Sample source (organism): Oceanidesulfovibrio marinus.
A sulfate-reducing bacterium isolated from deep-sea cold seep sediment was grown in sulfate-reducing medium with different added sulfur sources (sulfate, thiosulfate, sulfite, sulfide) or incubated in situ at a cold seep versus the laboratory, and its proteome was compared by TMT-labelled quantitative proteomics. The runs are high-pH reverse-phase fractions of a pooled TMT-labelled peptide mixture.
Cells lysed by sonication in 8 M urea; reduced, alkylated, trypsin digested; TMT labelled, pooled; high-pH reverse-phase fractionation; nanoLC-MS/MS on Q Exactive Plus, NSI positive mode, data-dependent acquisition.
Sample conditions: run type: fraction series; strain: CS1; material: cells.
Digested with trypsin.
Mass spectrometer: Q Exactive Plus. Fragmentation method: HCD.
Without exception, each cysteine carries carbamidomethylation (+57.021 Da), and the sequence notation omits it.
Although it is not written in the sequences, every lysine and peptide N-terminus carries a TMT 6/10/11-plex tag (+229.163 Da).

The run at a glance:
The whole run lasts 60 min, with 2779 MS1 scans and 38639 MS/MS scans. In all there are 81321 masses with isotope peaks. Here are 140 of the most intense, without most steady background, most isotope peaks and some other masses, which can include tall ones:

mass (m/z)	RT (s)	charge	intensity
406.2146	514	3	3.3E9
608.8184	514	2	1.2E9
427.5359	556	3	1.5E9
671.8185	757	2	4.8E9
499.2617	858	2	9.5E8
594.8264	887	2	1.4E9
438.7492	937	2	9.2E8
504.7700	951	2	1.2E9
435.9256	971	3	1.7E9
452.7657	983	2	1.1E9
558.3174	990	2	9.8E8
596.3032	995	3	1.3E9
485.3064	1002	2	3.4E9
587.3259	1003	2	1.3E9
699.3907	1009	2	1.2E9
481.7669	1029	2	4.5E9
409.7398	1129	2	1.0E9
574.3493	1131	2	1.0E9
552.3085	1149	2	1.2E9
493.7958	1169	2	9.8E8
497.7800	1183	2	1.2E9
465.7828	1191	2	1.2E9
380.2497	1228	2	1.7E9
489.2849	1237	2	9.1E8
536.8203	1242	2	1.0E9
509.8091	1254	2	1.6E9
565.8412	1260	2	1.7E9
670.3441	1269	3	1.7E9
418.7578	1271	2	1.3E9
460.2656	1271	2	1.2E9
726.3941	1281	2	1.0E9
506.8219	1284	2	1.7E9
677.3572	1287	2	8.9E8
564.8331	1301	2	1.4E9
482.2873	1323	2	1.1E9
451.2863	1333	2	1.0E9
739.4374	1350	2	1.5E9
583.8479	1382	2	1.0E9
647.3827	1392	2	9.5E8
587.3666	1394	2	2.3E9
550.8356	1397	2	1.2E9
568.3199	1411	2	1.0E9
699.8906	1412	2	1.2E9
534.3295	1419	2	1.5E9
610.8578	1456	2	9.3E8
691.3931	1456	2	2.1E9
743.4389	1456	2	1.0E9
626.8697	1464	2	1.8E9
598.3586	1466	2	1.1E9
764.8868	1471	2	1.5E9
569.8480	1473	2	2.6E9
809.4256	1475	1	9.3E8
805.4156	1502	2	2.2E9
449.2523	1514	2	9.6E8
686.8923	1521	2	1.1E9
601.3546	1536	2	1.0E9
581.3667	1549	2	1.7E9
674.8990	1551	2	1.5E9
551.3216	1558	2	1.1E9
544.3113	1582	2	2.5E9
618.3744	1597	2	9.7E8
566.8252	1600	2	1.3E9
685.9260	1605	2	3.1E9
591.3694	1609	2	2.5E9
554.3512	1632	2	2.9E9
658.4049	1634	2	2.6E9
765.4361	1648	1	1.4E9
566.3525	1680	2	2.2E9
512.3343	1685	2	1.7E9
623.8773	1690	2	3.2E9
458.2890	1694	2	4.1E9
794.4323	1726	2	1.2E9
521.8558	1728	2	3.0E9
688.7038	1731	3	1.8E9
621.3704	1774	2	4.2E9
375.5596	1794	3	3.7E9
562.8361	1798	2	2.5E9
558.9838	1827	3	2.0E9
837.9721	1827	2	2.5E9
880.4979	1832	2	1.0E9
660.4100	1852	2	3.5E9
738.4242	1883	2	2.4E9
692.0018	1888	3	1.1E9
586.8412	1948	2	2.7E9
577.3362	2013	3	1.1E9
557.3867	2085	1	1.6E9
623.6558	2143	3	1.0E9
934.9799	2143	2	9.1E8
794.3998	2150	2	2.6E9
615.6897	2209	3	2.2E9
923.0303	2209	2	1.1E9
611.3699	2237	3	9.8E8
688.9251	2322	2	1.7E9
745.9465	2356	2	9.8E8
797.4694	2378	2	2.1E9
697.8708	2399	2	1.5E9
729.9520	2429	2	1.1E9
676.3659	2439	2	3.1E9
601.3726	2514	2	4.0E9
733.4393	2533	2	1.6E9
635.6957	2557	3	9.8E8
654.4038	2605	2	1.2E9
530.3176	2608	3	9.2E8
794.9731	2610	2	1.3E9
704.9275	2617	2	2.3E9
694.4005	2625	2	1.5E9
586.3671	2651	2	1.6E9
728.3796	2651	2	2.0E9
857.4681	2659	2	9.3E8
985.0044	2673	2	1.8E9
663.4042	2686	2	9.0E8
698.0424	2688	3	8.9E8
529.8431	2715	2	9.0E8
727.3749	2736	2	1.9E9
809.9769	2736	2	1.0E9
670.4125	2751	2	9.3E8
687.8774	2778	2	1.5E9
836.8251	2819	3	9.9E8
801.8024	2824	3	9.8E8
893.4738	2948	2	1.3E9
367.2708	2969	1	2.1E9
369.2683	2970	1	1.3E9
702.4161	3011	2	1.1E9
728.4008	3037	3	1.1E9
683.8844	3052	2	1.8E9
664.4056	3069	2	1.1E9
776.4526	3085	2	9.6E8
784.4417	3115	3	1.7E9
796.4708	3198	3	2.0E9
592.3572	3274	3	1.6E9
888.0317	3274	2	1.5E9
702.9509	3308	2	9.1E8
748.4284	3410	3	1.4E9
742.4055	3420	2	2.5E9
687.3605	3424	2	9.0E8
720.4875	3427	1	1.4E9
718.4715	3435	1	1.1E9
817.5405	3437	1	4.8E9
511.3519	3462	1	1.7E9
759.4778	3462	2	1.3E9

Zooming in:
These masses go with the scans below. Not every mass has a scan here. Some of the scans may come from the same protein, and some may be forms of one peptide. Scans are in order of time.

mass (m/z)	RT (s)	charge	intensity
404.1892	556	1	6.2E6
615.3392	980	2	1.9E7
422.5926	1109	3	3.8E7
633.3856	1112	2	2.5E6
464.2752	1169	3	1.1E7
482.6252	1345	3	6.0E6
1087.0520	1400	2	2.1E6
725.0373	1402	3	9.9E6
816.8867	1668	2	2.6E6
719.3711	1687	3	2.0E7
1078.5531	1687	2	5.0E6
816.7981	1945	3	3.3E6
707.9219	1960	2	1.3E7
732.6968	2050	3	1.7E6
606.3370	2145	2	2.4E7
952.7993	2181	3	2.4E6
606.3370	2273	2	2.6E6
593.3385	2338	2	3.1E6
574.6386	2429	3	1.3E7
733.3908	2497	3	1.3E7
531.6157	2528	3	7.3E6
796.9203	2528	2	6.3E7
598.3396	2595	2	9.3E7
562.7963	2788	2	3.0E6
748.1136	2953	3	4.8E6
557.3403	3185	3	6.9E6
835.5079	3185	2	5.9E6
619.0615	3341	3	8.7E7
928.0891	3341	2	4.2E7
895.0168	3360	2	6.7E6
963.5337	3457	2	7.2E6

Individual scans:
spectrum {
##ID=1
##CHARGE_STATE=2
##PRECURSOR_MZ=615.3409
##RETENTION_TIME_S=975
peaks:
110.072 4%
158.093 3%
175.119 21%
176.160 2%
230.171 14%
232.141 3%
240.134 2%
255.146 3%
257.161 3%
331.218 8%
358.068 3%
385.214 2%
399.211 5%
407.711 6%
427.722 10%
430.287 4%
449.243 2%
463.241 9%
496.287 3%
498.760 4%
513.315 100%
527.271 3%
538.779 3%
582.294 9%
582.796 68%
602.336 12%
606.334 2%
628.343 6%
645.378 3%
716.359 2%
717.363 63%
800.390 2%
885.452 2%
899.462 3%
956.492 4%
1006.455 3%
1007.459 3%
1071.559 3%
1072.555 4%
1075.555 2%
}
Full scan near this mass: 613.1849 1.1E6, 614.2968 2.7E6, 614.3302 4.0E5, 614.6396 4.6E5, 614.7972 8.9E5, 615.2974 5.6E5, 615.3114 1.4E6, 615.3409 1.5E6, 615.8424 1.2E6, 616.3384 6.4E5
Possible peptides:
* TVGDDPAAVR | 99%
What each peak is: 175.119 (y1 +R), 513.315 (y5), 257.161 (y5^2+), 628.343 (y6 +D), 800.390 (y8 +GD), 899.462 (y9 +V), 331.218 (b1 +T), 430.287 (b2 +V), 602.336 (b4 +GD), 717.363 (b5 +D), 885.452 (b7 +PA), 956.492 (b8 +A), 158.093 (y1-NH3), 496.287 (y5-NH3), 606.334 (parent-H2O^2+), 240.134 (PAA internal), 230.171 (whole tag)

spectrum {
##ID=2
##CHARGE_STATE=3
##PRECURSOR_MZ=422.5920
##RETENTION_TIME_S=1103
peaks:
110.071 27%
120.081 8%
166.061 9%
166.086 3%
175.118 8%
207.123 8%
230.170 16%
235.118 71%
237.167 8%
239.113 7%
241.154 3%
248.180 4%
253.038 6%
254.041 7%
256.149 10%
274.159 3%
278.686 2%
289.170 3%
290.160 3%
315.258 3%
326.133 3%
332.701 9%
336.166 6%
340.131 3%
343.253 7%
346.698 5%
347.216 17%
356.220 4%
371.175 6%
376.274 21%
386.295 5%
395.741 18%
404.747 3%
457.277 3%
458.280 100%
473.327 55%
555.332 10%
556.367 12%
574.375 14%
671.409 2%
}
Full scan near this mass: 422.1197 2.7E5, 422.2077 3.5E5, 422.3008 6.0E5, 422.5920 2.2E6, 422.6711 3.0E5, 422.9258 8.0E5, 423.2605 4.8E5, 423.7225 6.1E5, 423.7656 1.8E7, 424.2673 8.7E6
Possible peptides:
* LDPHTPK | 99%
What each peak is: 376.274 (y1 +K), 473.327 (y2 +P), 237.167 (y2^2+), 574.375 (y3 +T), 356.220 (y4^2+ +H), 404.747 (y5^2+ +P), 343.253 (b1 +L), 458.280 (b2 +D), 555.332 (b3 +P), 346.698 (b4^2+ +H), 556.367 (y3-H2O), 278.686 (y3-H2O^2+), 347.216 (y4-H2O^2+), 395.741 (y5-H2O^2+), 315.258 (a1), 207.123 (PH-CO internal), 235.118 (PH internal), 239.113 (HT internal), 336.166 (PHT internal), 110.071 (H immonium), 230.170 (whole tag)

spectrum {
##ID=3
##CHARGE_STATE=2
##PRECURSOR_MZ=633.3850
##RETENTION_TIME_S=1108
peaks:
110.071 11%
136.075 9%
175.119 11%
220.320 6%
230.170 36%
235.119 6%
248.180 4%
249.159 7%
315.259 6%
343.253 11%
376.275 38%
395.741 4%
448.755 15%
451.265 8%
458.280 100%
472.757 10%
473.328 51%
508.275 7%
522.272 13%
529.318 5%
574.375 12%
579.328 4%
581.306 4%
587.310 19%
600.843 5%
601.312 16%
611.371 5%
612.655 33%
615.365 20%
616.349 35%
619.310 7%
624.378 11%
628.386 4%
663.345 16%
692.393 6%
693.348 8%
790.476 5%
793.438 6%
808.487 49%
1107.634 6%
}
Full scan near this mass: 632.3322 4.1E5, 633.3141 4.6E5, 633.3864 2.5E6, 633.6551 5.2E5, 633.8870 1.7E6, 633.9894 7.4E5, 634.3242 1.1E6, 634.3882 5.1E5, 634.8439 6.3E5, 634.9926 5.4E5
Same neutral mass as scan 2, at another charge and at about the same time. Shared peaks include that scan's b1, b2, y1, y2 and y3.
Possible peptides:
* LDPHTPK | 98%
What each peak is: 376.275 (y1 +K), 473.328 (y2 +P), 574.375 (y3 +T), 808.487 (y5 +PH), 343.253 (b1 +L), 458.280 (b2 +D), 692.393 (b4 +PH), 793.438 (b5 +T), 790.476 (y5-H2O), 395.741 (y5-H2O^2+), 315.259 (a1), 624.378 (parent-H2O^2+), 235.119 (PH internal), 110.071 (H immonium), 230.170 (whole tag)

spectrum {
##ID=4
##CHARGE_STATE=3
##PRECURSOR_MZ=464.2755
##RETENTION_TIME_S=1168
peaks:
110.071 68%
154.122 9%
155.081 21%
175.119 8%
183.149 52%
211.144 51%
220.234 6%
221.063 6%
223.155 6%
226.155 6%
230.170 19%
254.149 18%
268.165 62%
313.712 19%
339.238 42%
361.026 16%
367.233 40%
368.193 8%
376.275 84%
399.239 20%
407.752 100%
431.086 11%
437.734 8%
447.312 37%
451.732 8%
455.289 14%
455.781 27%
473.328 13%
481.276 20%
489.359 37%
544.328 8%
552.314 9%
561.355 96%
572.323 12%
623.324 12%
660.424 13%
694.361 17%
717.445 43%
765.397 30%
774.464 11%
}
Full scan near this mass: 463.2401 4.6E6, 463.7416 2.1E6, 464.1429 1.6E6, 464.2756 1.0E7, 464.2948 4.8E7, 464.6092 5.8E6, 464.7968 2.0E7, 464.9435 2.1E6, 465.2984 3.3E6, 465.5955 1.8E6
Possible peptides:
* YTEAAHIK | 99%
What each peak is: 376.275 (y1 +K), 489.359 (y2 +I), 313.712 (y3^2+ +H), 623.324 (b3 +YTE), 694.361 (b4 +A), 765.397 (b5 +A), 451.732 (b6^2+ +H), 110.071 (H immonium), 230.170 (whole tag)

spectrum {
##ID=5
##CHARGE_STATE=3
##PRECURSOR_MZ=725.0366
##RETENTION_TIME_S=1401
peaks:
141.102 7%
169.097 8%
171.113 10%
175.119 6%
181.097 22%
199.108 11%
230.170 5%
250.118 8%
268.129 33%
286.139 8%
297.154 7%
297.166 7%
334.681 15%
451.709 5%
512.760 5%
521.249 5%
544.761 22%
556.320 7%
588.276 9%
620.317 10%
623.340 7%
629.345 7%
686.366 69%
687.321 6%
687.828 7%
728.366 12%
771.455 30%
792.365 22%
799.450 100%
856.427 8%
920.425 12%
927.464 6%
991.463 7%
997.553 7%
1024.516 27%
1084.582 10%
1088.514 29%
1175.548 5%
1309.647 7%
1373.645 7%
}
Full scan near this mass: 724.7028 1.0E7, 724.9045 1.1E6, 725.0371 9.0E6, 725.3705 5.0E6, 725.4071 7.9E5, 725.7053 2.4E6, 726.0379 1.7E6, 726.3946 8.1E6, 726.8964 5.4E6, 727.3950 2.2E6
Possible peptides:
* GGPSTGLPTSPAQGDVQM[Oxidation]AR isolated at M+1 | 99%
What each peak is: 175.119 (y1 +R), 521.249 (y4 +QM[Oxidation]A), 620.317 (y5 +V), 792.365 (y7 +GD), 920.425 (y8 +Q), 991.463 (y9 +A), 1088.514 (y10 +P), 544.761 (y10^2+), 1175.548 (y11 +S), 588.276 (y11^2+), 1373.645 (y13 +PT), 687.321 (y13^2+), 629.345 (b5), 686.366 (b6 +G), 799.450 (b7 +L), 997.553 (b9 +PT), 1084.582 (b10 +S), 556.320 (y5-CH4SO), 728.366 (y7-CH4SO), 856.427 (y8-CH4SO), 451.709 (y8-H2O^2+), 927.464 (y9-CH4SO), 1024.516 (y10-CH4SO), 512.760 (y10-CH4SO^2+), 1309.647 (y13-CH4SO), 771.455 (a7), 141.102 (PA-CO internal), 169.097 (PA internal), 171.113 (GL internal), 181.097 (PT-H2O internal), 199.108 (PT internal), 268.129 (PST-H2O internal), 286.139 (PST internal), 297.154 (PAQ internal), 230.170 (whole tag), 687.828 (y13^2+ 13C)

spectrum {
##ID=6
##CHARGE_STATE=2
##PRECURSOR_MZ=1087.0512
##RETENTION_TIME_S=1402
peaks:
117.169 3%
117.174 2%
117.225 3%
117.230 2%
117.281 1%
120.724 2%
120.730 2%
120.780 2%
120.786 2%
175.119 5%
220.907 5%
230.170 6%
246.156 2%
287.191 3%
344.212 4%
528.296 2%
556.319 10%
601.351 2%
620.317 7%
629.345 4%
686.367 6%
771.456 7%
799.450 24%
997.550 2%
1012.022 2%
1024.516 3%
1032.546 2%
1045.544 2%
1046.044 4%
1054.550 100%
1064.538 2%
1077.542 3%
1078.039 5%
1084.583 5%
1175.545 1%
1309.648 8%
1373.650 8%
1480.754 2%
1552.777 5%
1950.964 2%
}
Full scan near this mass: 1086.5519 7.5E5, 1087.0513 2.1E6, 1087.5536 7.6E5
Possible peptides:
* GGPSTGLPTSPAQGDVQM[Oxidation]AR isolated at M+1 | 99%
What each peak is: 175.119 (y1 +R), 246.156 (y2 +A), 620.317 (y5 +VQM[Oxidation]), 1175.545 (y11), 1373.650 (y13 +PT), 287.191 (b1 +G), 344.212 (b2 +G), 528.296 (b4 +PS), 629.345 (b5 +T), 686.367 (b6 +G), 799.450 (b7 +L), 997.550 (b9 +PT), 1084.583 (b10 +S), 1552.777 (b15), 556.319 (y5-CH4SO), 1024.516 (y10-CH4SO), 1309.648 (y13-CH4SO), 601.351 (a5), 771.456 (a7), 1054.550 (parent-CH4SO^2+), 1077.542 (parent-H2O^2+), 1078.039 (parent-NH3^2+), 230.170 (whole tag)

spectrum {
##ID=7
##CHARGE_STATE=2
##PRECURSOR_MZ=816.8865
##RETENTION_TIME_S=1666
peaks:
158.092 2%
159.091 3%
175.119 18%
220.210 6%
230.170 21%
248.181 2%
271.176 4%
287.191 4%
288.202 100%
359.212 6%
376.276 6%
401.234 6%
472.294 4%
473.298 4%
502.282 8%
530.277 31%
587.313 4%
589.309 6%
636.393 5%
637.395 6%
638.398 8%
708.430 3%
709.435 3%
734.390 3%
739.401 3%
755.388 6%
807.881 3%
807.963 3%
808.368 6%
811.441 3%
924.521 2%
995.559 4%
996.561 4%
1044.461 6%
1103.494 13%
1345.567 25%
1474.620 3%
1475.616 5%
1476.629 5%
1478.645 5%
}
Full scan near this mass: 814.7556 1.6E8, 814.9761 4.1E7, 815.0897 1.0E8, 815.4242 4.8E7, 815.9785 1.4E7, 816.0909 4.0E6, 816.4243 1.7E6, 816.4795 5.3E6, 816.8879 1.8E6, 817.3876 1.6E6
Possible peptides:
* GNEPGACEWDLR | 99%
What each peak is: 175.119 (y1 +R), 288.202 (y2 +L), 589.309 (y4 +WD), 1103.494 (y9), 287.191 (b1 +G), 401.234 (b2 +N), 530.277 (b3 +E), 755.388 (b6 +PGA), 1044.461 (b8 +CE), 1345.567 (b10 +WD), 158.092 (y1-NH3), 271.176 (y2-NH3), 502.282 (a3), 807.881 (parent-H2O^2+), 808.368 (parent-NH3^2+), 159.091 (W immonium), 230.170 (whole tag)

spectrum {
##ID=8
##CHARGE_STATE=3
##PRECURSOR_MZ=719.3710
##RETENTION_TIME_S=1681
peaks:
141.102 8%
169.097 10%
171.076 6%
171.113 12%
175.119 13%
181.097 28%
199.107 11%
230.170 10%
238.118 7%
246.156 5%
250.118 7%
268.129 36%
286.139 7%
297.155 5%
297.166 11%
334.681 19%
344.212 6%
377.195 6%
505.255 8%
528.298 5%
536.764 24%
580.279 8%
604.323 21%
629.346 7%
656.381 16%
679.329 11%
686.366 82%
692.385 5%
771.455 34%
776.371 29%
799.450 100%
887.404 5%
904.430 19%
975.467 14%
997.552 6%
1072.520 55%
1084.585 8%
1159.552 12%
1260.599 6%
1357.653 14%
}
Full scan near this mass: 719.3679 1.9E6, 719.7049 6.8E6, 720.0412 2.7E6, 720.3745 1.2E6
Possible peptides:
* GGPSTGLPTSPAQGDVQMAR | 99%
What each peak is: 175.119 (y1 +R), 246.156 (y2 +A), 377.195 (y3 +M), 505.255 (y4 +Q), 604.323 (y5 +V), 776.371 (y7 +GD), 904.430 (y8 +Q), 975.467 (y9 +A), 1072.520 (y10 +P), 536.764 (y10^2+), 1159.552 (y11 +S), 580.279 (y11^2+), 1260.599 (y12 +T), 1357.653 (y13 +P), 679.329 (y13^2+), 344.212 (b2 +GG), 528.298 (b4 +PS), 629.346 (b5 +T), 686.366 (b6 +G), 799.450 (b7 +L), 997.552 (b9 +PT), 1084.585 (b10 +S), 887.404 (y8-NH3), 771.455 (a7), 141.102 (PA-CO internal), 169.097 (PA internal), 171.113 (GL internal), 181.097 (PT-H2O internal), 199.107 (PT internal), 268.129 (PST-H2O internal), 286.139 (PST internal), 297.155 (PAQ internal), 230.170 (whole tag)

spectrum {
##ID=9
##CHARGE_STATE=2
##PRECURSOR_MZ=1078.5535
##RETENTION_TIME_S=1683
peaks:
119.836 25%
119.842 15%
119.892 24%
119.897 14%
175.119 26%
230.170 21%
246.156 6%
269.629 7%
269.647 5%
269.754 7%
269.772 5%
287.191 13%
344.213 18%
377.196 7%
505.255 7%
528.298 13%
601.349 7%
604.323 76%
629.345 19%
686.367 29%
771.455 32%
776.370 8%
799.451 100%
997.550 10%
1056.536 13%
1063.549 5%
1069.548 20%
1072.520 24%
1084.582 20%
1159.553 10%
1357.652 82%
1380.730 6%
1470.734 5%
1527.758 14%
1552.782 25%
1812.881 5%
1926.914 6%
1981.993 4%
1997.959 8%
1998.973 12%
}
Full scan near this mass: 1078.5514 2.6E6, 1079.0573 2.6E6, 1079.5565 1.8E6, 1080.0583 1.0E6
The same neutral mass as scan 8, at another charge and at about the same time. The peaks in common include that scan's y2, y3, y4, y5, y7, y10, y11 and y13.
Possible peptides:
* GGPSTGLPTSPAQGDVQMAR | 99%
What each peak is: 175.119 (y1 +R), 246.156 (y2 +A), 377.196 (y3 +M), 505.255 (y4 +Q), 604.323 (y5 +V), 776.370 (y7 +GD), 1072.520 (y10 +PAQ), 1159.553 (y11 +S), 1357.652 (y13 +PT), 1470.734 (y14 +L), 1527.758 (y15 +G), 1812.881 (y18 +PST), 287.191 (b1 +G), 344.213 (b2 +G), 528.298 (b4 +PS), 629.345 (b5 +T), 686.367 (b6 +G), 799.451 (b7 +L), 997.550 (b9 +PT), 1084.582 (b10 +S), 1380.730 (b13 +PAQ), 1552.782 (b15 +GD), 1981.993 (b19), 601.349 (a5), 771.455 (a7), 1069.548 (parent-H2O^2+), 230.170 (whole tag)

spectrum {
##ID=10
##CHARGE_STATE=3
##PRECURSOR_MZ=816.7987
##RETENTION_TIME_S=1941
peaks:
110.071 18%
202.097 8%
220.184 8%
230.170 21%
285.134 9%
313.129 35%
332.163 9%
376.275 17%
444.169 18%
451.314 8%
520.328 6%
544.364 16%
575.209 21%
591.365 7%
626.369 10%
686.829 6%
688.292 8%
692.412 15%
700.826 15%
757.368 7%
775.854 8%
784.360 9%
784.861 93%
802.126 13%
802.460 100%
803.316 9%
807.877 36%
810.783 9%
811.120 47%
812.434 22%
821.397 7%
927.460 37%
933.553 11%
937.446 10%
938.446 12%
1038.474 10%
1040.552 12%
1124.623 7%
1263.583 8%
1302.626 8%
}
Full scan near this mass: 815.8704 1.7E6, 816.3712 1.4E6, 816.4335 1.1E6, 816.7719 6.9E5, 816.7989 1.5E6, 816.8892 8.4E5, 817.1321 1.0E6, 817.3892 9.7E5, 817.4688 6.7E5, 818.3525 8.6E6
Possible peptides: no reliable match

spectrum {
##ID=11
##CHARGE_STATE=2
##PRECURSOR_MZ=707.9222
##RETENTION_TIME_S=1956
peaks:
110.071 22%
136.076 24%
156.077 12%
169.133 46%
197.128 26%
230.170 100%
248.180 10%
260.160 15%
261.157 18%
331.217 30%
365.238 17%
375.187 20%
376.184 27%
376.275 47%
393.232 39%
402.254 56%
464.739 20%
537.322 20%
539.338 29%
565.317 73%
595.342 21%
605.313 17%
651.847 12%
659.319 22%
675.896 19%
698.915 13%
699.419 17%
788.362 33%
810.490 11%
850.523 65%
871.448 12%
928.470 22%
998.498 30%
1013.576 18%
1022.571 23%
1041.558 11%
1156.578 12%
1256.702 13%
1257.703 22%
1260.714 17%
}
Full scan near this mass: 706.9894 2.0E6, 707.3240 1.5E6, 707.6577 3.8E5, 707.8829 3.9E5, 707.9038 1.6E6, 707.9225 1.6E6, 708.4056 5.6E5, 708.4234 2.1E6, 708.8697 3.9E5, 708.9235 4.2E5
Possible peptides:
* TAYPTIYK | 99%
What each peak is: 376.275 (y1 +K), 539.338 (y2 +Y), 850.523 (y5 +PTI), 1013.576 (y6 +Y), 331.217 (b1 +T), 402.254 (b2 +A), 565.317 (b3 +Y), 537.322 (a3), 698.915 (parent-H2O^2+), 136.076 (Y immonium), 230.170 (whole tag), 699.419 (parent-H2O^2+ 13C)

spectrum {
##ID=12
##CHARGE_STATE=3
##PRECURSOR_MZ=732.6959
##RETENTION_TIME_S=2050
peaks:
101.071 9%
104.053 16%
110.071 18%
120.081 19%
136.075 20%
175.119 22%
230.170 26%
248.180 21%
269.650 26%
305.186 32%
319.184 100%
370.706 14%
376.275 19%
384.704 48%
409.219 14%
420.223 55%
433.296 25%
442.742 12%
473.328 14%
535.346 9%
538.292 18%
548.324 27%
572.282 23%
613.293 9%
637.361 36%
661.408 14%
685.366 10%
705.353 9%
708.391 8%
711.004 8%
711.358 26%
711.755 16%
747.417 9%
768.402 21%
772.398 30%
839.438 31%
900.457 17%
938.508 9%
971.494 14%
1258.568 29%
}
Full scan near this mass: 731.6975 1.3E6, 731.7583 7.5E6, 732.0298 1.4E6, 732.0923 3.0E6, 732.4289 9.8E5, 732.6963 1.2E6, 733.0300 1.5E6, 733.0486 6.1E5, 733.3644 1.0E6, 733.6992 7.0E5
Possible peptides:
* HGNVMAVGDDAQSIYSFR | 99%
What each peak is: 175.119 (y1 +R), 409.219 (y3 +SF), 572.282 (y4 +Y), 685.366 (y5 +I), 772.398 (y6 +S), 900.457 (y7 +Q), 971.494 (y8 +A), 1258.568 (y11 +GDD), 538.292 (b3 +HGN), 269.650 (b3^2+), 637.361 (b4 +V), 319.184 (b4^2+), 768.402 (b5 +M), 384.704 (b5^2+), 839.438 (b6 +A), 420.223 (b6^2+), 938.508 (b7 +V), 613.293 (b10^2+ +GDD), 101.071 (Q immonium), 104.053 (M immonium), 110.071 (H immonium), 120.081 (F immonium), 136.075 (Y immonium), 230.170 (whole tag)

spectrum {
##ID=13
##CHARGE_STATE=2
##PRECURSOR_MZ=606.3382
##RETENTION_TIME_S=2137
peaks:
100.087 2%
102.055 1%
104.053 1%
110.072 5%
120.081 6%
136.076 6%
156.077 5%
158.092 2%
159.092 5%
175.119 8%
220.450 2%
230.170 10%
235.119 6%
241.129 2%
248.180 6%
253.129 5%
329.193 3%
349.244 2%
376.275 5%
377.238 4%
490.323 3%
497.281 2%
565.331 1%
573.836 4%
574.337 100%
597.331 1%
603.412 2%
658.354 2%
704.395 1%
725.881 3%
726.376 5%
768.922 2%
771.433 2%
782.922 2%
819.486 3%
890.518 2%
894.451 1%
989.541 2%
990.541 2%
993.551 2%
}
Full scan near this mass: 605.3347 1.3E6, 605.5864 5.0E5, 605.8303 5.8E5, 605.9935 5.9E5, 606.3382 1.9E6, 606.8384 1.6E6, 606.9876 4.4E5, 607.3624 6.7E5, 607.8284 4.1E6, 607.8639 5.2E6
Possible peptides:
* FLISEAM[Oxidation]R | 99%
What each peak is: 175.119 (y1 +R), 377.238 (b1 +F), 490.323 (b2 +L), 603.412 (b3 +I), 819.486 (b5 +SE), 890.518 (b6 +A), 158.092 (y1-NH3), 329.193 (y3-CH4SO), 658.354 (y6-CH4SO), 771.433 (y7-CH4SO), 349.244 (a1), 574.337 (parent-CH4SO^2+), 597.331 (parent-H2O^2+), 102.055 (E immonium), 104.053 (M immonium), 120.081 (F immonium), 230.170 (whole tag)

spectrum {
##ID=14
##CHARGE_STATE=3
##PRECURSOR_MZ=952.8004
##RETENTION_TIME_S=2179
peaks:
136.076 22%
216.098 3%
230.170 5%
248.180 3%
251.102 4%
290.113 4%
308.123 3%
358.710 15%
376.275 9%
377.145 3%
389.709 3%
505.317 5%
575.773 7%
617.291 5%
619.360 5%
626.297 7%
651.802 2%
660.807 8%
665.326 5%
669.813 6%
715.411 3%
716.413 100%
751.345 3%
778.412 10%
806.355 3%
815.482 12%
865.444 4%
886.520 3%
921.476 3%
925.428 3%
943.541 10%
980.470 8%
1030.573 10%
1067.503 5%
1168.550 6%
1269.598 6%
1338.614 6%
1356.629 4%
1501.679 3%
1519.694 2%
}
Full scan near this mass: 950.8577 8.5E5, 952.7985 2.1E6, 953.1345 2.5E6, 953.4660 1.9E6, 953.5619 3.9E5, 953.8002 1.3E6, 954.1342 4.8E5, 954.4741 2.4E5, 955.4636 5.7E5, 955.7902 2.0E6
Possible peptides:
* FCQISDSTTSYGSYSGAVPNEK | 99%
What each peak is: 376.275 (y1 +K), 505.317 (y2 +E), 619.360 (y3 +N), 716.413 (y4 +P), 358.710 (y4^2+), 815.482 (y5 +V), 886.520 (y6 +A), 943.541 (y7 +G), 1030.573 (y8 +S), 665.326 (b3 +FCQ), 778.412 (b4 +I), 865.444 (b5 +S), 980.470 (b6 +D), 1067.503 (b7 +S), 1168.550 (b8 +T), 1269.598 (b9 +T), 1356.629 (b10 +S), 1519.694 (b11 +Y), 1338.614 (b10-H2O), 1501.679 (b11-H2O), 216.098 (SGA internal), 251.102 (SY internal), 290.113 (SYG-H2O internal), 308.123 (SYG internal), 136.076 (Y immonium), 230.170 (whole tag)

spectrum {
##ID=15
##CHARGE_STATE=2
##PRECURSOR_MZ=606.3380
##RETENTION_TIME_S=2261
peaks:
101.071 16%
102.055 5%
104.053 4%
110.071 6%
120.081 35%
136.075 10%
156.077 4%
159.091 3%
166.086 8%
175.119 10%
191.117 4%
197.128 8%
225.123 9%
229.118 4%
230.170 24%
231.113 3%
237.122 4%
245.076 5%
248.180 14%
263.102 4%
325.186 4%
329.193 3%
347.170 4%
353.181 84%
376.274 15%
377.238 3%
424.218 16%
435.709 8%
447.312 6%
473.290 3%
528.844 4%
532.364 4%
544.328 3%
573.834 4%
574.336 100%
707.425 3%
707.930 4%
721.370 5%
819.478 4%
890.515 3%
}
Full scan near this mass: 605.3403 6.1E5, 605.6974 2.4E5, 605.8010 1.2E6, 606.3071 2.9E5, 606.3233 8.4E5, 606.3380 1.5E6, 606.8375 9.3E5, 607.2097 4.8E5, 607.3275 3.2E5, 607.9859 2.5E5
The same precursor as scan 13, but 2 min later. Recurring here: scan 13's b1, b5, b6 and y1.
Possible peptides:
* FLISEAM[Oxidation]R | 90%
What each peak is: 175.119 (y1 +R), 377.238 (b1 +F), 819.478 (b5), 890.515 (b6 +A), 329.193 (y3-CH4SO), 574.336 (parent-CH4SO^2+), 102.055 (E immonium), 104.053 (M immonium), 120.081 (F immonium), 230.170 (whole tag)

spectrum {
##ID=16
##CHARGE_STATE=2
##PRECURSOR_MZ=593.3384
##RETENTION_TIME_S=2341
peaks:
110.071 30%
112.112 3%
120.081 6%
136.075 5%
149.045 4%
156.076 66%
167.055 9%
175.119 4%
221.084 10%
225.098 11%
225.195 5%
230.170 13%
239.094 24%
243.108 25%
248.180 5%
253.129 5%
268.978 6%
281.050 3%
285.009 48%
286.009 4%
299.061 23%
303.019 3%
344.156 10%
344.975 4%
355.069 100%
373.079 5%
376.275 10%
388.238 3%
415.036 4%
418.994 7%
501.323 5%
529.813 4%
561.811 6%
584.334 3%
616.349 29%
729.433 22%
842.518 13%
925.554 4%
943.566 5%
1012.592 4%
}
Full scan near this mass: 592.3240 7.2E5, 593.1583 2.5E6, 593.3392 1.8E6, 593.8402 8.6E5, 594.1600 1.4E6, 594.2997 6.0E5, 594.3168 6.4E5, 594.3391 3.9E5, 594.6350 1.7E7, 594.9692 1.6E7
Possible peptides:
* SAIDLLTSH | 99%
What each peak is: 156.076 (y1 +H), 243.108 (y2 +S), 344.156 (y3 +T), 388.238 (b2 +SA), 501.323 (b3 +I), 616.349 (b4 +D), 729.433 (b5 +L), 842.518 (b6 +L), 943.566 (b7 +T), 225.098 (y2-H2O), 925.554 (b7-H2O), 1012.592 (b8-H2O), 584.334 (parent-H2O^2+), 110.071 (H immonium), 230.170 (whole tag)

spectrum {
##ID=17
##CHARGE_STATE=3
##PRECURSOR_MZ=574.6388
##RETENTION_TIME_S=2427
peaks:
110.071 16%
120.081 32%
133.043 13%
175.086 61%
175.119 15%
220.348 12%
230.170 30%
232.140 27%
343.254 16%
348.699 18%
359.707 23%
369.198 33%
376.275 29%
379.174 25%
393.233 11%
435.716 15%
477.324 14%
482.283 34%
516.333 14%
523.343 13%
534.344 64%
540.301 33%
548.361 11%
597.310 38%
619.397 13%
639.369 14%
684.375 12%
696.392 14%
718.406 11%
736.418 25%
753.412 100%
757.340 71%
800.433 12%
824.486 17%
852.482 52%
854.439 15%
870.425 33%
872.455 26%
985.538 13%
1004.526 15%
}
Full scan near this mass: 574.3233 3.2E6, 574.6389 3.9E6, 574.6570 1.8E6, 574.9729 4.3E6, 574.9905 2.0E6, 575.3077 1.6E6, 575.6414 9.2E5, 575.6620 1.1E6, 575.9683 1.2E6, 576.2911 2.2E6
Possible peptides:
* YFVGGVLCDIHGR | 99%
What each peak is: 175.119 (y1 +R), 232.140 (y2 +G), 369.198 (y3 +H), 482.283 (y4 +I), 597.310 (y5 +D), 757.340 (y6 +C), 379.174 (y6^2+), 870.425 (y7 +L), 435.716 (y7^2+), 393.233 (b1 +Y), 540.301 (b2 +F), 639.369 (b3 +V), 696.392 (b4 +G), 753.412 (b5 +G), 852.482 (b6 +V), 824.486 (a6), 110.071 (H immonium), 120.081 (F immonium), 133.043 (C(cam) immonium), 230.170 (whole tag)

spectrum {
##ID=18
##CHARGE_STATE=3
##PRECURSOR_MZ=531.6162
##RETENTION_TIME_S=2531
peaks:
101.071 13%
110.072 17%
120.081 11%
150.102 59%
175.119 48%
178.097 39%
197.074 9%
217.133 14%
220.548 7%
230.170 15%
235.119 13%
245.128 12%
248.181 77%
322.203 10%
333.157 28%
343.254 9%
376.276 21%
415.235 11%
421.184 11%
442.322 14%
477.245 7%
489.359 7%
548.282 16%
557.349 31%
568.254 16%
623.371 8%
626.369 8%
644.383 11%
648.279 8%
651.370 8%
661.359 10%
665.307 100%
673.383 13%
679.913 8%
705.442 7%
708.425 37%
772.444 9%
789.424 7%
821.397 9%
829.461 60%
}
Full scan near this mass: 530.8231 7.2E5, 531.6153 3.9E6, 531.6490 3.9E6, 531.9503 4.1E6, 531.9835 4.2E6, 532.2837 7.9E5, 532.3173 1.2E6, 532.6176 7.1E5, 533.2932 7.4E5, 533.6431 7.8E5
Possible peptides:
* LVDSQGVPFMDR | 99%
What each peak is: 175.119 (y1 +R), 421.184 (y3 +MD), 568.254 (y4 +F), 665.307 (y5 +P), 333.157 (y5^2+), 821.397 (y7 +GV), 343.254 (b1 +L), 442.322 (b2 +V), 557.349 (b3 +D), 644.383 (b4 +S), 772.444 (b5 +Q), 829.461 (b6 +G), 648.279 (y5-NH3), 626.369 (b4-H2O), 217.133 (PF-CO internal), 245.128 (PF internal), 101.071 (Q immonium), 120.081 (F immonium), 230.170 (whole tag)

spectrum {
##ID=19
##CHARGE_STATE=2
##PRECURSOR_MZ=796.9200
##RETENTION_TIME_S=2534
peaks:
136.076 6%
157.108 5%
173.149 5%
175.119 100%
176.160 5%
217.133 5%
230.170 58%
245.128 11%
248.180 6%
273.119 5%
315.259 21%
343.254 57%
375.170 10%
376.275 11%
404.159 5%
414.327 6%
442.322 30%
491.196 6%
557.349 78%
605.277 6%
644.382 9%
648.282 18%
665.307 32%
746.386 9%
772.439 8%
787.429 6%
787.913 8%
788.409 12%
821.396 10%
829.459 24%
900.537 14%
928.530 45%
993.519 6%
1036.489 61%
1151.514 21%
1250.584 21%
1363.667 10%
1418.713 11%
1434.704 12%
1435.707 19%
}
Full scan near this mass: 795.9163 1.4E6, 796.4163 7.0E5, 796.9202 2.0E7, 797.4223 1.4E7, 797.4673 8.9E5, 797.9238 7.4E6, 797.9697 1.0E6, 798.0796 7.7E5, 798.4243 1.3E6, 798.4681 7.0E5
Same neutral mass as scan 18, in a different charge state and at about the same time. Shared peaks include scan 18's b2, b3, b4, b5, b6, y1, y5 and y7.
Possible peptides:
* LVDSQGVPFMDR | 99%
What each peak is: 175.119 (y1 +R), 665.307 (y5), 821.396 (y7 +GV), 1036.489 (y9 +SQ), 1151.514 (y10 +D), 1250.584 (y11 +V), 343.254 (b1 +L), 442.322 (b2 +V), 557.349 (b3 +D), 644.382 (b4 +S), 772.439 (b5 +Q), 829.459 (b6 +G), 928.530 (b7 +V), 1418.713 (b11), 157.108 (y1-H2O), 273.119 (y2-NH3), 404.159 (y3-NH3), 648.282 (y5-NH3), 315.259 (a1), 414.327 (a2), 900.537 (a7), 787.913 (parent-H2O^2+), 788.409 (parent-NH3^2+), 217.133 (PF-CO internal), 245.128 (PF internal), 491.196 (PFMD internal), 230.170 (whole tag)

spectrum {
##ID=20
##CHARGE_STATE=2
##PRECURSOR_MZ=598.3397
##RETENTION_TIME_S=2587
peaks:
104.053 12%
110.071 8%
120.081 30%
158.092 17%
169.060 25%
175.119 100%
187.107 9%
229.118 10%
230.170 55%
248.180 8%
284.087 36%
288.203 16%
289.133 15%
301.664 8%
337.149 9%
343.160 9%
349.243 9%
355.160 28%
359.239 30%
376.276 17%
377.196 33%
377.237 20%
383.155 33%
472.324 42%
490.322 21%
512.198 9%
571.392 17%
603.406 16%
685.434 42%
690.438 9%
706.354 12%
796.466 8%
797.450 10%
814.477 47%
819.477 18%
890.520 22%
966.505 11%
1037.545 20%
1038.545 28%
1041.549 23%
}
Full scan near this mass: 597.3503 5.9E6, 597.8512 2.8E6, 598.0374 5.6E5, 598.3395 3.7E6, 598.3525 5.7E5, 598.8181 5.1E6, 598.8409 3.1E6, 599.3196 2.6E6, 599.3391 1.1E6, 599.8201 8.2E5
Against scan 15, the neutral mass is about 16.00 Da lighter. Shared peaks include that scan's b1, b5, b6 and y1.
Possible peptides:
* FLISEAMR | 99%
What each peak is: 175.119 (y1 +R), 377.196 (y3 +AM), 706.354 (y6 +ISE), 377.237 (b1 +F), 490.322 (b2 +L), 603.406 (b3 +I), 690.438 (b4 +S), 819.477 (b5 +E), 890.520 (b6 +A), 158.092 (y1-NH3), 289.133 (y2-NH3), 349.243 (a1), 104.053 (M immonium), 120.081 (F immonium), 230.170 (whole tag)

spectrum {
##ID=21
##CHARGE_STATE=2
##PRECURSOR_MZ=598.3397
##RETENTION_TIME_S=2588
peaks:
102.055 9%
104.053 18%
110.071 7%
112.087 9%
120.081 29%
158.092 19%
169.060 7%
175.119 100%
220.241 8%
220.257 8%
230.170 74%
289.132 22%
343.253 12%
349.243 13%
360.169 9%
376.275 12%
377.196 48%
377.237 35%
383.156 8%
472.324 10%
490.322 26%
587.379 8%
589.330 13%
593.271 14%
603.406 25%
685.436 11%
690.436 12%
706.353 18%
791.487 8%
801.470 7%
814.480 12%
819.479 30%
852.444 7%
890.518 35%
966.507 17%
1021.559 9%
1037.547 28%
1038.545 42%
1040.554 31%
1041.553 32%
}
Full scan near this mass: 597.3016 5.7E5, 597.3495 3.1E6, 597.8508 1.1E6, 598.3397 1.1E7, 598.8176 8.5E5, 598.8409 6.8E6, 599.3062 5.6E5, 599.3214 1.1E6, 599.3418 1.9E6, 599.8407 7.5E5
Same precursor as scan 20 and at about the same time. The peaks in common include that scan's b2, b3, b4, b5, b6, y1, y3 and y6.
Possible peptides:
* FLISEAMR | 99%
What each peak is: 175.119 (y1 +R), 377.196 (y3 +AM), 593.271 (y5 +SE), 706.353 (y6 +I), 377.237 (b1 +F), 490.322 (b2 +L), 603.406 (b3 +I), 690.436 (b4 +S), 819.479 (b5 +E), 890.518 (b6 +A), 1021.559 (b7 +M), 158.092 (y1-NH3), 289.132 (y2-NH3), 360.169 (y3-NH3), 801.470 (b5-H2O), 349.243 (a1), 791.487 (a5), 589.330 (parent-H2O^2+), 102.055 (E immonium), 104.053 (M immonium), 112.087 (R-NH3 immonium), 120.081 (F immonium), 230.170 (whole tag)

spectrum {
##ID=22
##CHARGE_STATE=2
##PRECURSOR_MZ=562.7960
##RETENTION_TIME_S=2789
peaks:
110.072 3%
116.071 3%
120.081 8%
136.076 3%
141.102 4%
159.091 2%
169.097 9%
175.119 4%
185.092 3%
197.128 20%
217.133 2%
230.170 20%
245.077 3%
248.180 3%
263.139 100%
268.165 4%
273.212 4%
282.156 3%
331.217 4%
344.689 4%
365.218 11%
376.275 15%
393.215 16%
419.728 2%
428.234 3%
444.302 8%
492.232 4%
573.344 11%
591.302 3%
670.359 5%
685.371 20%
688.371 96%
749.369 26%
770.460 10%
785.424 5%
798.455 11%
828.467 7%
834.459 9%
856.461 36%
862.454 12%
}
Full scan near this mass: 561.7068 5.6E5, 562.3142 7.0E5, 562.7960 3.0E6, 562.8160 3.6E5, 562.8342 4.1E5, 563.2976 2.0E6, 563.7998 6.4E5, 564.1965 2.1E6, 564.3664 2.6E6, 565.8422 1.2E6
Possible peptides:
* M[Oxidation]DVTGIPF | 95%
What each peak is: 263.139 (y2 +PF), 492.232 (b2 +M[Oxidation]D), 591.302 (b3 +V), 749.369 (b5 +TG), 862.454 (b6 +I), 428.234 (b2-CH4SO), 685.371 (b5-CH4SO), 798.455 (b6-CH4SO), 834.459 (a6), 268.165 (GIP internal), 120.081 (F immonium), 230.170 (whole tag)

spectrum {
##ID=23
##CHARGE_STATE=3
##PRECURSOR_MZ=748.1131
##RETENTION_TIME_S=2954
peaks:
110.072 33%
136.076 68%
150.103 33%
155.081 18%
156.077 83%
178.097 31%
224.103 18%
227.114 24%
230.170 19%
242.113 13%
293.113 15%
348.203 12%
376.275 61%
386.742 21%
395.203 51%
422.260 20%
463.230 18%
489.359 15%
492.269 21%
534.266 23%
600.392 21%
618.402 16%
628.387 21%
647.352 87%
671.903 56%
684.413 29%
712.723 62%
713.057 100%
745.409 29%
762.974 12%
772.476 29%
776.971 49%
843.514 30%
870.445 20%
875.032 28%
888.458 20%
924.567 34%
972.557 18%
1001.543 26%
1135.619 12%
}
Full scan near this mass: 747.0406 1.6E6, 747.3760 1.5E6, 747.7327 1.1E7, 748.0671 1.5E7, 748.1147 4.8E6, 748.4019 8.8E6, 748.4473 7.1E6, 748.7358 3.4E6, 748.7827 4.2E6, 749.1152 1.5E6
Possible peptides:
* IGIDIEKDPIPVVPAAH | 90%
What each peak is: 156.077 (y1 +H), 227.114 (y2 +A), 395.203 (y4 +PA), 628.387 (b4), 671.903 (b8^2+), 776.971 (b10^2+ +PI), 875.032 (b12^2+ +PV), 924.567 (b13^2+ +V), 600.392 (a4), 110.072 (H immonium), 230.170 (whole tag)

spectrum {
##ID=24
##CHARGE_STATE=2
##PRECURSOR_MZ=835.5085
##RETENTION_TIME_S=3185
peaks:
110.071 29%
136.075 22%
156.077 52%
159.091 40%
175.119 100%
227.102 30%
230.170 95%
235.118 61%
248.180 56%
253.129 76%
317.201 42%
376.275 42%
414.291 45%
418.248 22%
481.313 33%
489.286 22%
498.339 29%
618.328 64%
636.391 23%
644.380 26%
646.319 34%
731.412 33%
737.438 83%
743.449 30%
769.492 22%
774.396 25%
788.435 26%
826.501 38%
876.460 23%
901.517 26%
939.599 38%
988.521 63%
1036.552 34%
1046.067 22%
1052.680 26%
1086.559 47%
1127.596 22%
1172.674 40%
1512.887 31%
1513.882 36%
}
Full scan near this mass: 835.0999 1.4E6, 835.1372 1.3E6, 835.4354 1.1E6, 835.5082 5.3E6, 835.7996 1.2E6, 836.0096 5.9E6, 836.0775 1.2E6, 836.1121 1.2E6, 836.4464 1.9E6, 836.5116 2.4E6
Possible peptides:
* STAELGISLAPLIR | 99%
What each peak is: 175.119 (y1 +R), 498.339 (y4 +PLI), 769.492 (y7 +SLA), 939.599 (y9 +GI), 1052.680 (y10 +L), 317.201 (b1 +S), 418.248 (b2 +T), 489.286 (b3 +A), 618.328 (b4 +E), 731.412 (b5 +L), 788.435 (b6 +G), 901.517 (b7 +I), 1172.674 (b10 +SLA), 481.313 (y4-NH3), 826.501 (parent-H2O^2+), 230.170 (whole tag)

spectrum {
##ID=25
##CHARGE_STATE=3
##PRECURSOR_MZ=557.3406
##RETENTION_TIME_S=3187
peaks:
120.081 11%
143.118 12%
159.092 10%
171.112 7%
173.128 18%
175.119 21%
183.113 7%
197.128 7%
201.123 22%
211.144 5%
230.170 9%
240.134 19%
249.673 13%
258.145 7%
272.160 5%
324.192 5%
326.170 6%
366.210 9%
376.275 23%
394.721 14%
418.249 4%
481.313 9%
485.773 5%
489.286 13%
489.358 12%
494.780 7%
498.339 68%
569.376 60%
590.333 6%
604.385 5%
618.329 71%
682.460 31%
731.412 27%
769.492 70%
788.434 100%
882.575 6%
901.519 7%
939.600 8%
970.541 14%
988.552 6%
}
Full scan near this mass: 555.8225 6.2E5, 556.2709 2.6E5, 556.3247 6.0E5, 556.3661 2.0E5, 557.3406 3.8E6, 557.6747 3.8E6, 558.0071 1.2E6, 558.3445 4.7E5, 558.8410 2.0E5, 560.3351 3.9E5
Same neutral mass as scan 24, in a different charge state and at about the same time. The peaks in common include that scan's b4, b5, b6, b7, y1, y4, y7 and y9.
Possible peptides:
* STAELGISLAPLIR | 99%
What each peak is: 175.119 (y1 +R), 498.339 (y4 +PLI), 249.673 (y4^2+), 569.376 (y5 +A), 682.460 (y6 +L), 769.492 (y7 +S), 882.575 (y8 +I), 939.600 (y9 +G), 418.249 (b2 +ST), 489.286 (b3 +A), 618.329 (b4 +E), 731.412 (b5 +L), 788.434 (b6 +G), 901.519 (b7 +I), 988.552 (b8 +S), 481.313 (y4-NH3), 970.541 (b8-H2O), 590.333 (a4), 143.118 (LG-CO internal), 171.112 (LG internal), 173.128 (IS-CO internal), 183.113 (IS-H2O internal), 201.123 (IS internal), 211.144 (PL internal), 240.134 (GIS-H2O internal), 258.145 (GIS internal), 272.160 (SLA internal), 230.170 (whole tag)

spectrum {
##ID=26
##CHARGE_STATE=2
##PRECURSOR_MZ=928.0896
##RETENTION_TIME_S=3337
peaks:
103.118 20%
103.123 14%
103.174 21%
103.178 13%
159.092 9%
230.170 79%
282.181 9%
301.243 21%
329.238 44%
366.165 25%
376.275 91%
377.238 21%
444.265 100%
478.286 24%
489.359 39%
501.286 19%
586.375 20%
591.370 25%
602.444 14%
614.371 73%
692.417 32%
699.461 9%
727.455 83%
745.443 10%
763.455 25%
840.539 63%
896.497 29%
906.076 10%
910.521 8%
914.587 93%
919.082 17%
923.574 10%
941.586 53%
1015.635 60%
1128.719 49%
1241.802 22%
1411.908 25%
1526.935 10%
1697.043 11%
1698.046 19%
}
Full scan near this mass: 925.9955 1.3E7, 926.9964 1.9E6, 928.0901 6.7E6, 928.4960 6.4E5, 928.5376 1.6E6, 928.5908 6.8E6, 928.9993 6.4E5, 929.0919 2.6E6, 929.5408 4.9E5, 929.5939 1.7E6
Possible peptides:
* VDGLIITPSQILK | 99%
What each peak is: 376.275 (y1 +K), 489.359 (y2 +L), 602.444 (y3 +I), 914.587 (y6 +PSQ), 1015.635 (y7 +T), 1128.719 (y8 +I), 1241.802 (y9 +I), 1411.908 (y11 +GL), 1526.935 (y12 +D), 329.238 (b1 +V), 444.265 (b2 +D), 501.286 (b3 +G), 614.371 (b4 +L), 727.455 (b5 +I), 840.539 (b6 +I), 941.586 (b7 +T), 923.574 (b7-H2O), 301.243 (a1), 586.375 (a4), 699.461 (a5), 919.082 (parent-H2O^2+), 230.170 (whole tag)

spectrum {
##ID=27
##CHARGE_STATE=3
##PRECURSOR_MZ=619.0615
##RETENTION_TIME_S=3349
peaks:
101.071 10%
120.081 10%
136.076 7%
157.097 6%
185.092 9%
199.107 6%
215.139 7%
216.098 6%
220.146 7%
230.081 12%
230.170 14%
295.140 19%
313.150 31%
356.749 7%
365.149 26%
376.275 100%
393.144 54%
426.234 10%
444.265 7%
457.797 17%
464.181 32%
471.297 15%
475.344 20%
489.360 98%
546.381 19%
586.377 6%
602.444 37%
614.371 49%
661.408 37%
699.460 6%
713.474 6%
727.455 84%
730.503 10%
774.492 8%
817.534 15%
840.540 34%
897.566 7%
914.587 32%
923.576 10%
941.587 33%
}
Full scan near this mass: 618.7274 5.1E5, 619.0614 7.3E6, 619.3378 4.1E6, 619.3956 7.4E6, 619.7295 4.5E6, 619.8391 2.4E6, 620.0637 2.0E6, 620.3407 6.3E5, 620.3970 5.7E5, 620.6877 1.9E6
Same neutral mass as scan 26, at another charge and at about the same time. Shared peaks include that scan's b4, b5, b6, b7, y1, y2, y3 and y6.
Possible peptides:
* VDGLIITPSQILK | 99%
What each peak is: 376.275 (y1 +K), 489.360 (y2 +L), 602.444 (y3 +I), 730.503 (y4 +Q), 817.534 (y5 +S), 914.587 (y6 +P), 457.797 (y6^2+), 444.265 (b2 +VD), 614.371 (b4 +GL), 727.455 (b5 +I), 840.540 (b6 +I), 941.587 (b7 +T), 713.474 (y4-NH3), 897.566 (y6-NH3), 923.576 (b7-H2O), 586.377 (a4), 699.460 (a5), 157.097 (PS-CO internal), 185.092 (PS internal), 199.107 (TP internal), 215.139 (IT internal), 216.098 (SQ internal), 295.140 (PSQ-H2O internal), 313.150 (PSQ internal), 426.234 (PSQI internal), 101.071 (Q immonium), 230.170 (whole tag)

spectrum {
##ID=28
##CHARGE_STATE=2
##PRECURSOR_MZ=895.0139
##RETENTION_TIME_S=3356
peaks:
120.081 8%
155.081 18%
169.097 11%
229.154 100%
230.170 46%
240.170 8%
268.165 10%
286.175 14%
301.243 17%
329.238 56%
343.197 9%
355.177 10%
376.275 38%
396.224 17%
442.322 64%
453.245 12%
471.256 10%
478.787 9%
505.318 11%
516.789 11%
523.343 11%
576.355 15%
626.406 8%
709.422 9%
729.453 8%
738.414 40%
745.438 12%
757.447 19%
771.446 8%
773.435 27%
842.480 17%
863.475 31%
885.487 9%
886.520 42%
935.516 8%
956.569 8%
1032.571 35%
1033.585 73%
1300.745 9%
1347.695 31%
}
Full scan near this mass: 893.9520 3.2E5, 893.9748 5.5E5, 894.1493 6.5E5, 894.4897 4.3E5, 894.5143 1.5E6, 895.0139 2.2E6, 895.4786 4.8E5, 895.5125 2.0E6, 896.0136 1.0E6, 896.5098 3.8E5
Possible peptides:
* VLPSMPPEWFK | 99%
What each peak is: 376.275 (y1 +K), 523.343 (y2 +F), 709.422 (y3 +W), 935.516 (y5 +PE), 1032.571 (y6 +P), 516.789 (y6^2+), 1347.695 (y9 +PSM), 329.238 (b1 +V), 442.322 (b2 +L), 626.406 (b4 +PS), 757.447 (b5 +M), 301.243 (a1), 729.453 (a5), 120.081 (F immonium), 230.170 (whole tag)

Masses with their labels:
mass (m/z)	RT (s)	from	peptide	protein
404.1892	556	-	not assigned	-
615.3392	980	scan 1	TVGDDPAAVR	Laccase domain-containing protein (A0ABX6NID2)
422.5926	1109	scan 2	LDPHTPK	Deoxyhypusine synthase (A0A6P1ZAN3)
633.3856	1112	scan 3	LDPHTPK	Deoxyhypusine synthase (A0A6P1ZAN3)
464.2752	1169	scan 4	YTEAAHIK	DNA 3'-5' helicase (A0A6P1ZFX8)
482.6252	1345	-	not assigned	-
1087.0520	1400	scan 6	GGPSTGLPTSPAQGDVQM[Oxidation]AR isolated at M+1	2-oxoacid:acceptor oxidoreductase subunit alpha (A0A6P1ZJ53)
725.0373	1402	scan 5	GGPSTGLPTSPAQGDVQM[Oxidation]AR isolated at M+1	2-oxoacid:acceptor oxidoreductase subunit alpha (A0A6P1ZJ53)
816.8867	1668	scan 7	GNEPGACEWDLR	nadB
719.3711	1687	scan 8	GGPSTGLPTSPAQGDVQMAR	2-oxoacid:acceptor oxidoreductase subunit alpha (A0A6P1ZJ53)
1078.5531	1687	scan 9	GGPSTGLPTSPAQGDVQMAR	2-oxoacid:acceptor oxidoreductase subunit alpha (A0A6P1ZJ53)
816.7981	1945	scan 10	not assigned	-
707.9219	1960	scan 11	TAYPTIYK	nadB
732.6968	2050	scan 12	HGNVMAVGDDAQSIYSFR	DNA 3'-5' helicase (A0A6P1ZFX8)
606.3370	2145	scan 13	FLISEAM[Oxidation]R	nadB
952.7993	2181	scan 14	FCQISDSTTSYGSYSGAVPNEK	Deoxyhypusine synthase (A0A6P1ZAN3)
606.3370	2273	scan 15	FLISEAM[Oxidation]R	nadB
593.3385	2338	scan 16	SAIDLLTSH	nadB
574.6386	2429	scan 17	YFVGGVLCDIHGR	nadB
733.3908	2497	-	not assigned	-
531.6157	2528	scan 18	LVDSQGVPFMDR	nadB
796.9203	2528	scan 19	LVDSQGVPFMDR	nadB
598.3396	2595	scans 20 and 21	FLISEAMR	nadB
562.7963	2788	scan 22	M[Oxidation]DVTGIPF	Laccase domain-containing protein (A0ABX6NID2)
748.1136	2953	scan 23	IGIDIEKDPIPVVPAAH	nadB
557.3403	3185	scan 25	STAELGISLAPLIR	Deoxyhypusine synthase (A0A6P1ZAN3)
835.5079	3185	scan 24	STAELGISLAPLIR	Deoxyhypusine synthase (A0A6P1ZAN3)
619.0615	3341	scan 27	VDGLIITPSQILK	2-oxoacid:acceptor oxidoreductase subunit alpha (A0A6P1ZJ53)
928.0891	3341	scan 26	VDGLIITPSQILK	2-oxoacid:acceptor oxidoreductase subunit alpha (A0A6P1ZJ53)
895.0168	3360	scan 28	VLPSMPPEWFK	2-oxoacid:acceptor oxidoreductase subunit alpha (A0A6P1ZJ53)
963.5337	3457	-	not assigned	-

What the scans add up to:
- Scans 1 and 22: 2 peptides of Laccase domain-containing protein (E8L03_16385, A0ABX6NID2). These scans cover residues 1-8 and 41-50 of its 248 residues.
- Scans 2, 3, 14, 24 and 25: 3 peptides of Deoxyhypusine synthase (DQK91_21460, A0A6P1ZAN3). These scans cover residues 46-59, 269-290 and 296-302 of its 323 residues.
- Scans 4 and 12: 2 peptides of DNA 3'-5' helicase (DQK91_10835, A0A6P1ZFX8). These scans cover residues 246-263 and 387-394 of its 726 residues.
- Scans 5, 6, 8, 9, 26, 27 and 28: 3 peptides of 2-oxoacid:acceptor oxidoreductase subunit alpha (DQK91_11445, A0A6P1ZJ53). These scans cover residues 116-135, 202-212 and 366-378 of its 383 residues.
- Scans 7, 11, 13, 15, 16, 17, 18, 19, 20, 21 and 23: 7 peptides of L-aspartate oxidase (nadB, A0ABX6NBU5). These scans cover residues 109-120, 162-170, 263-270, 276-287, 333-340 and 345-374 of its 534 residues.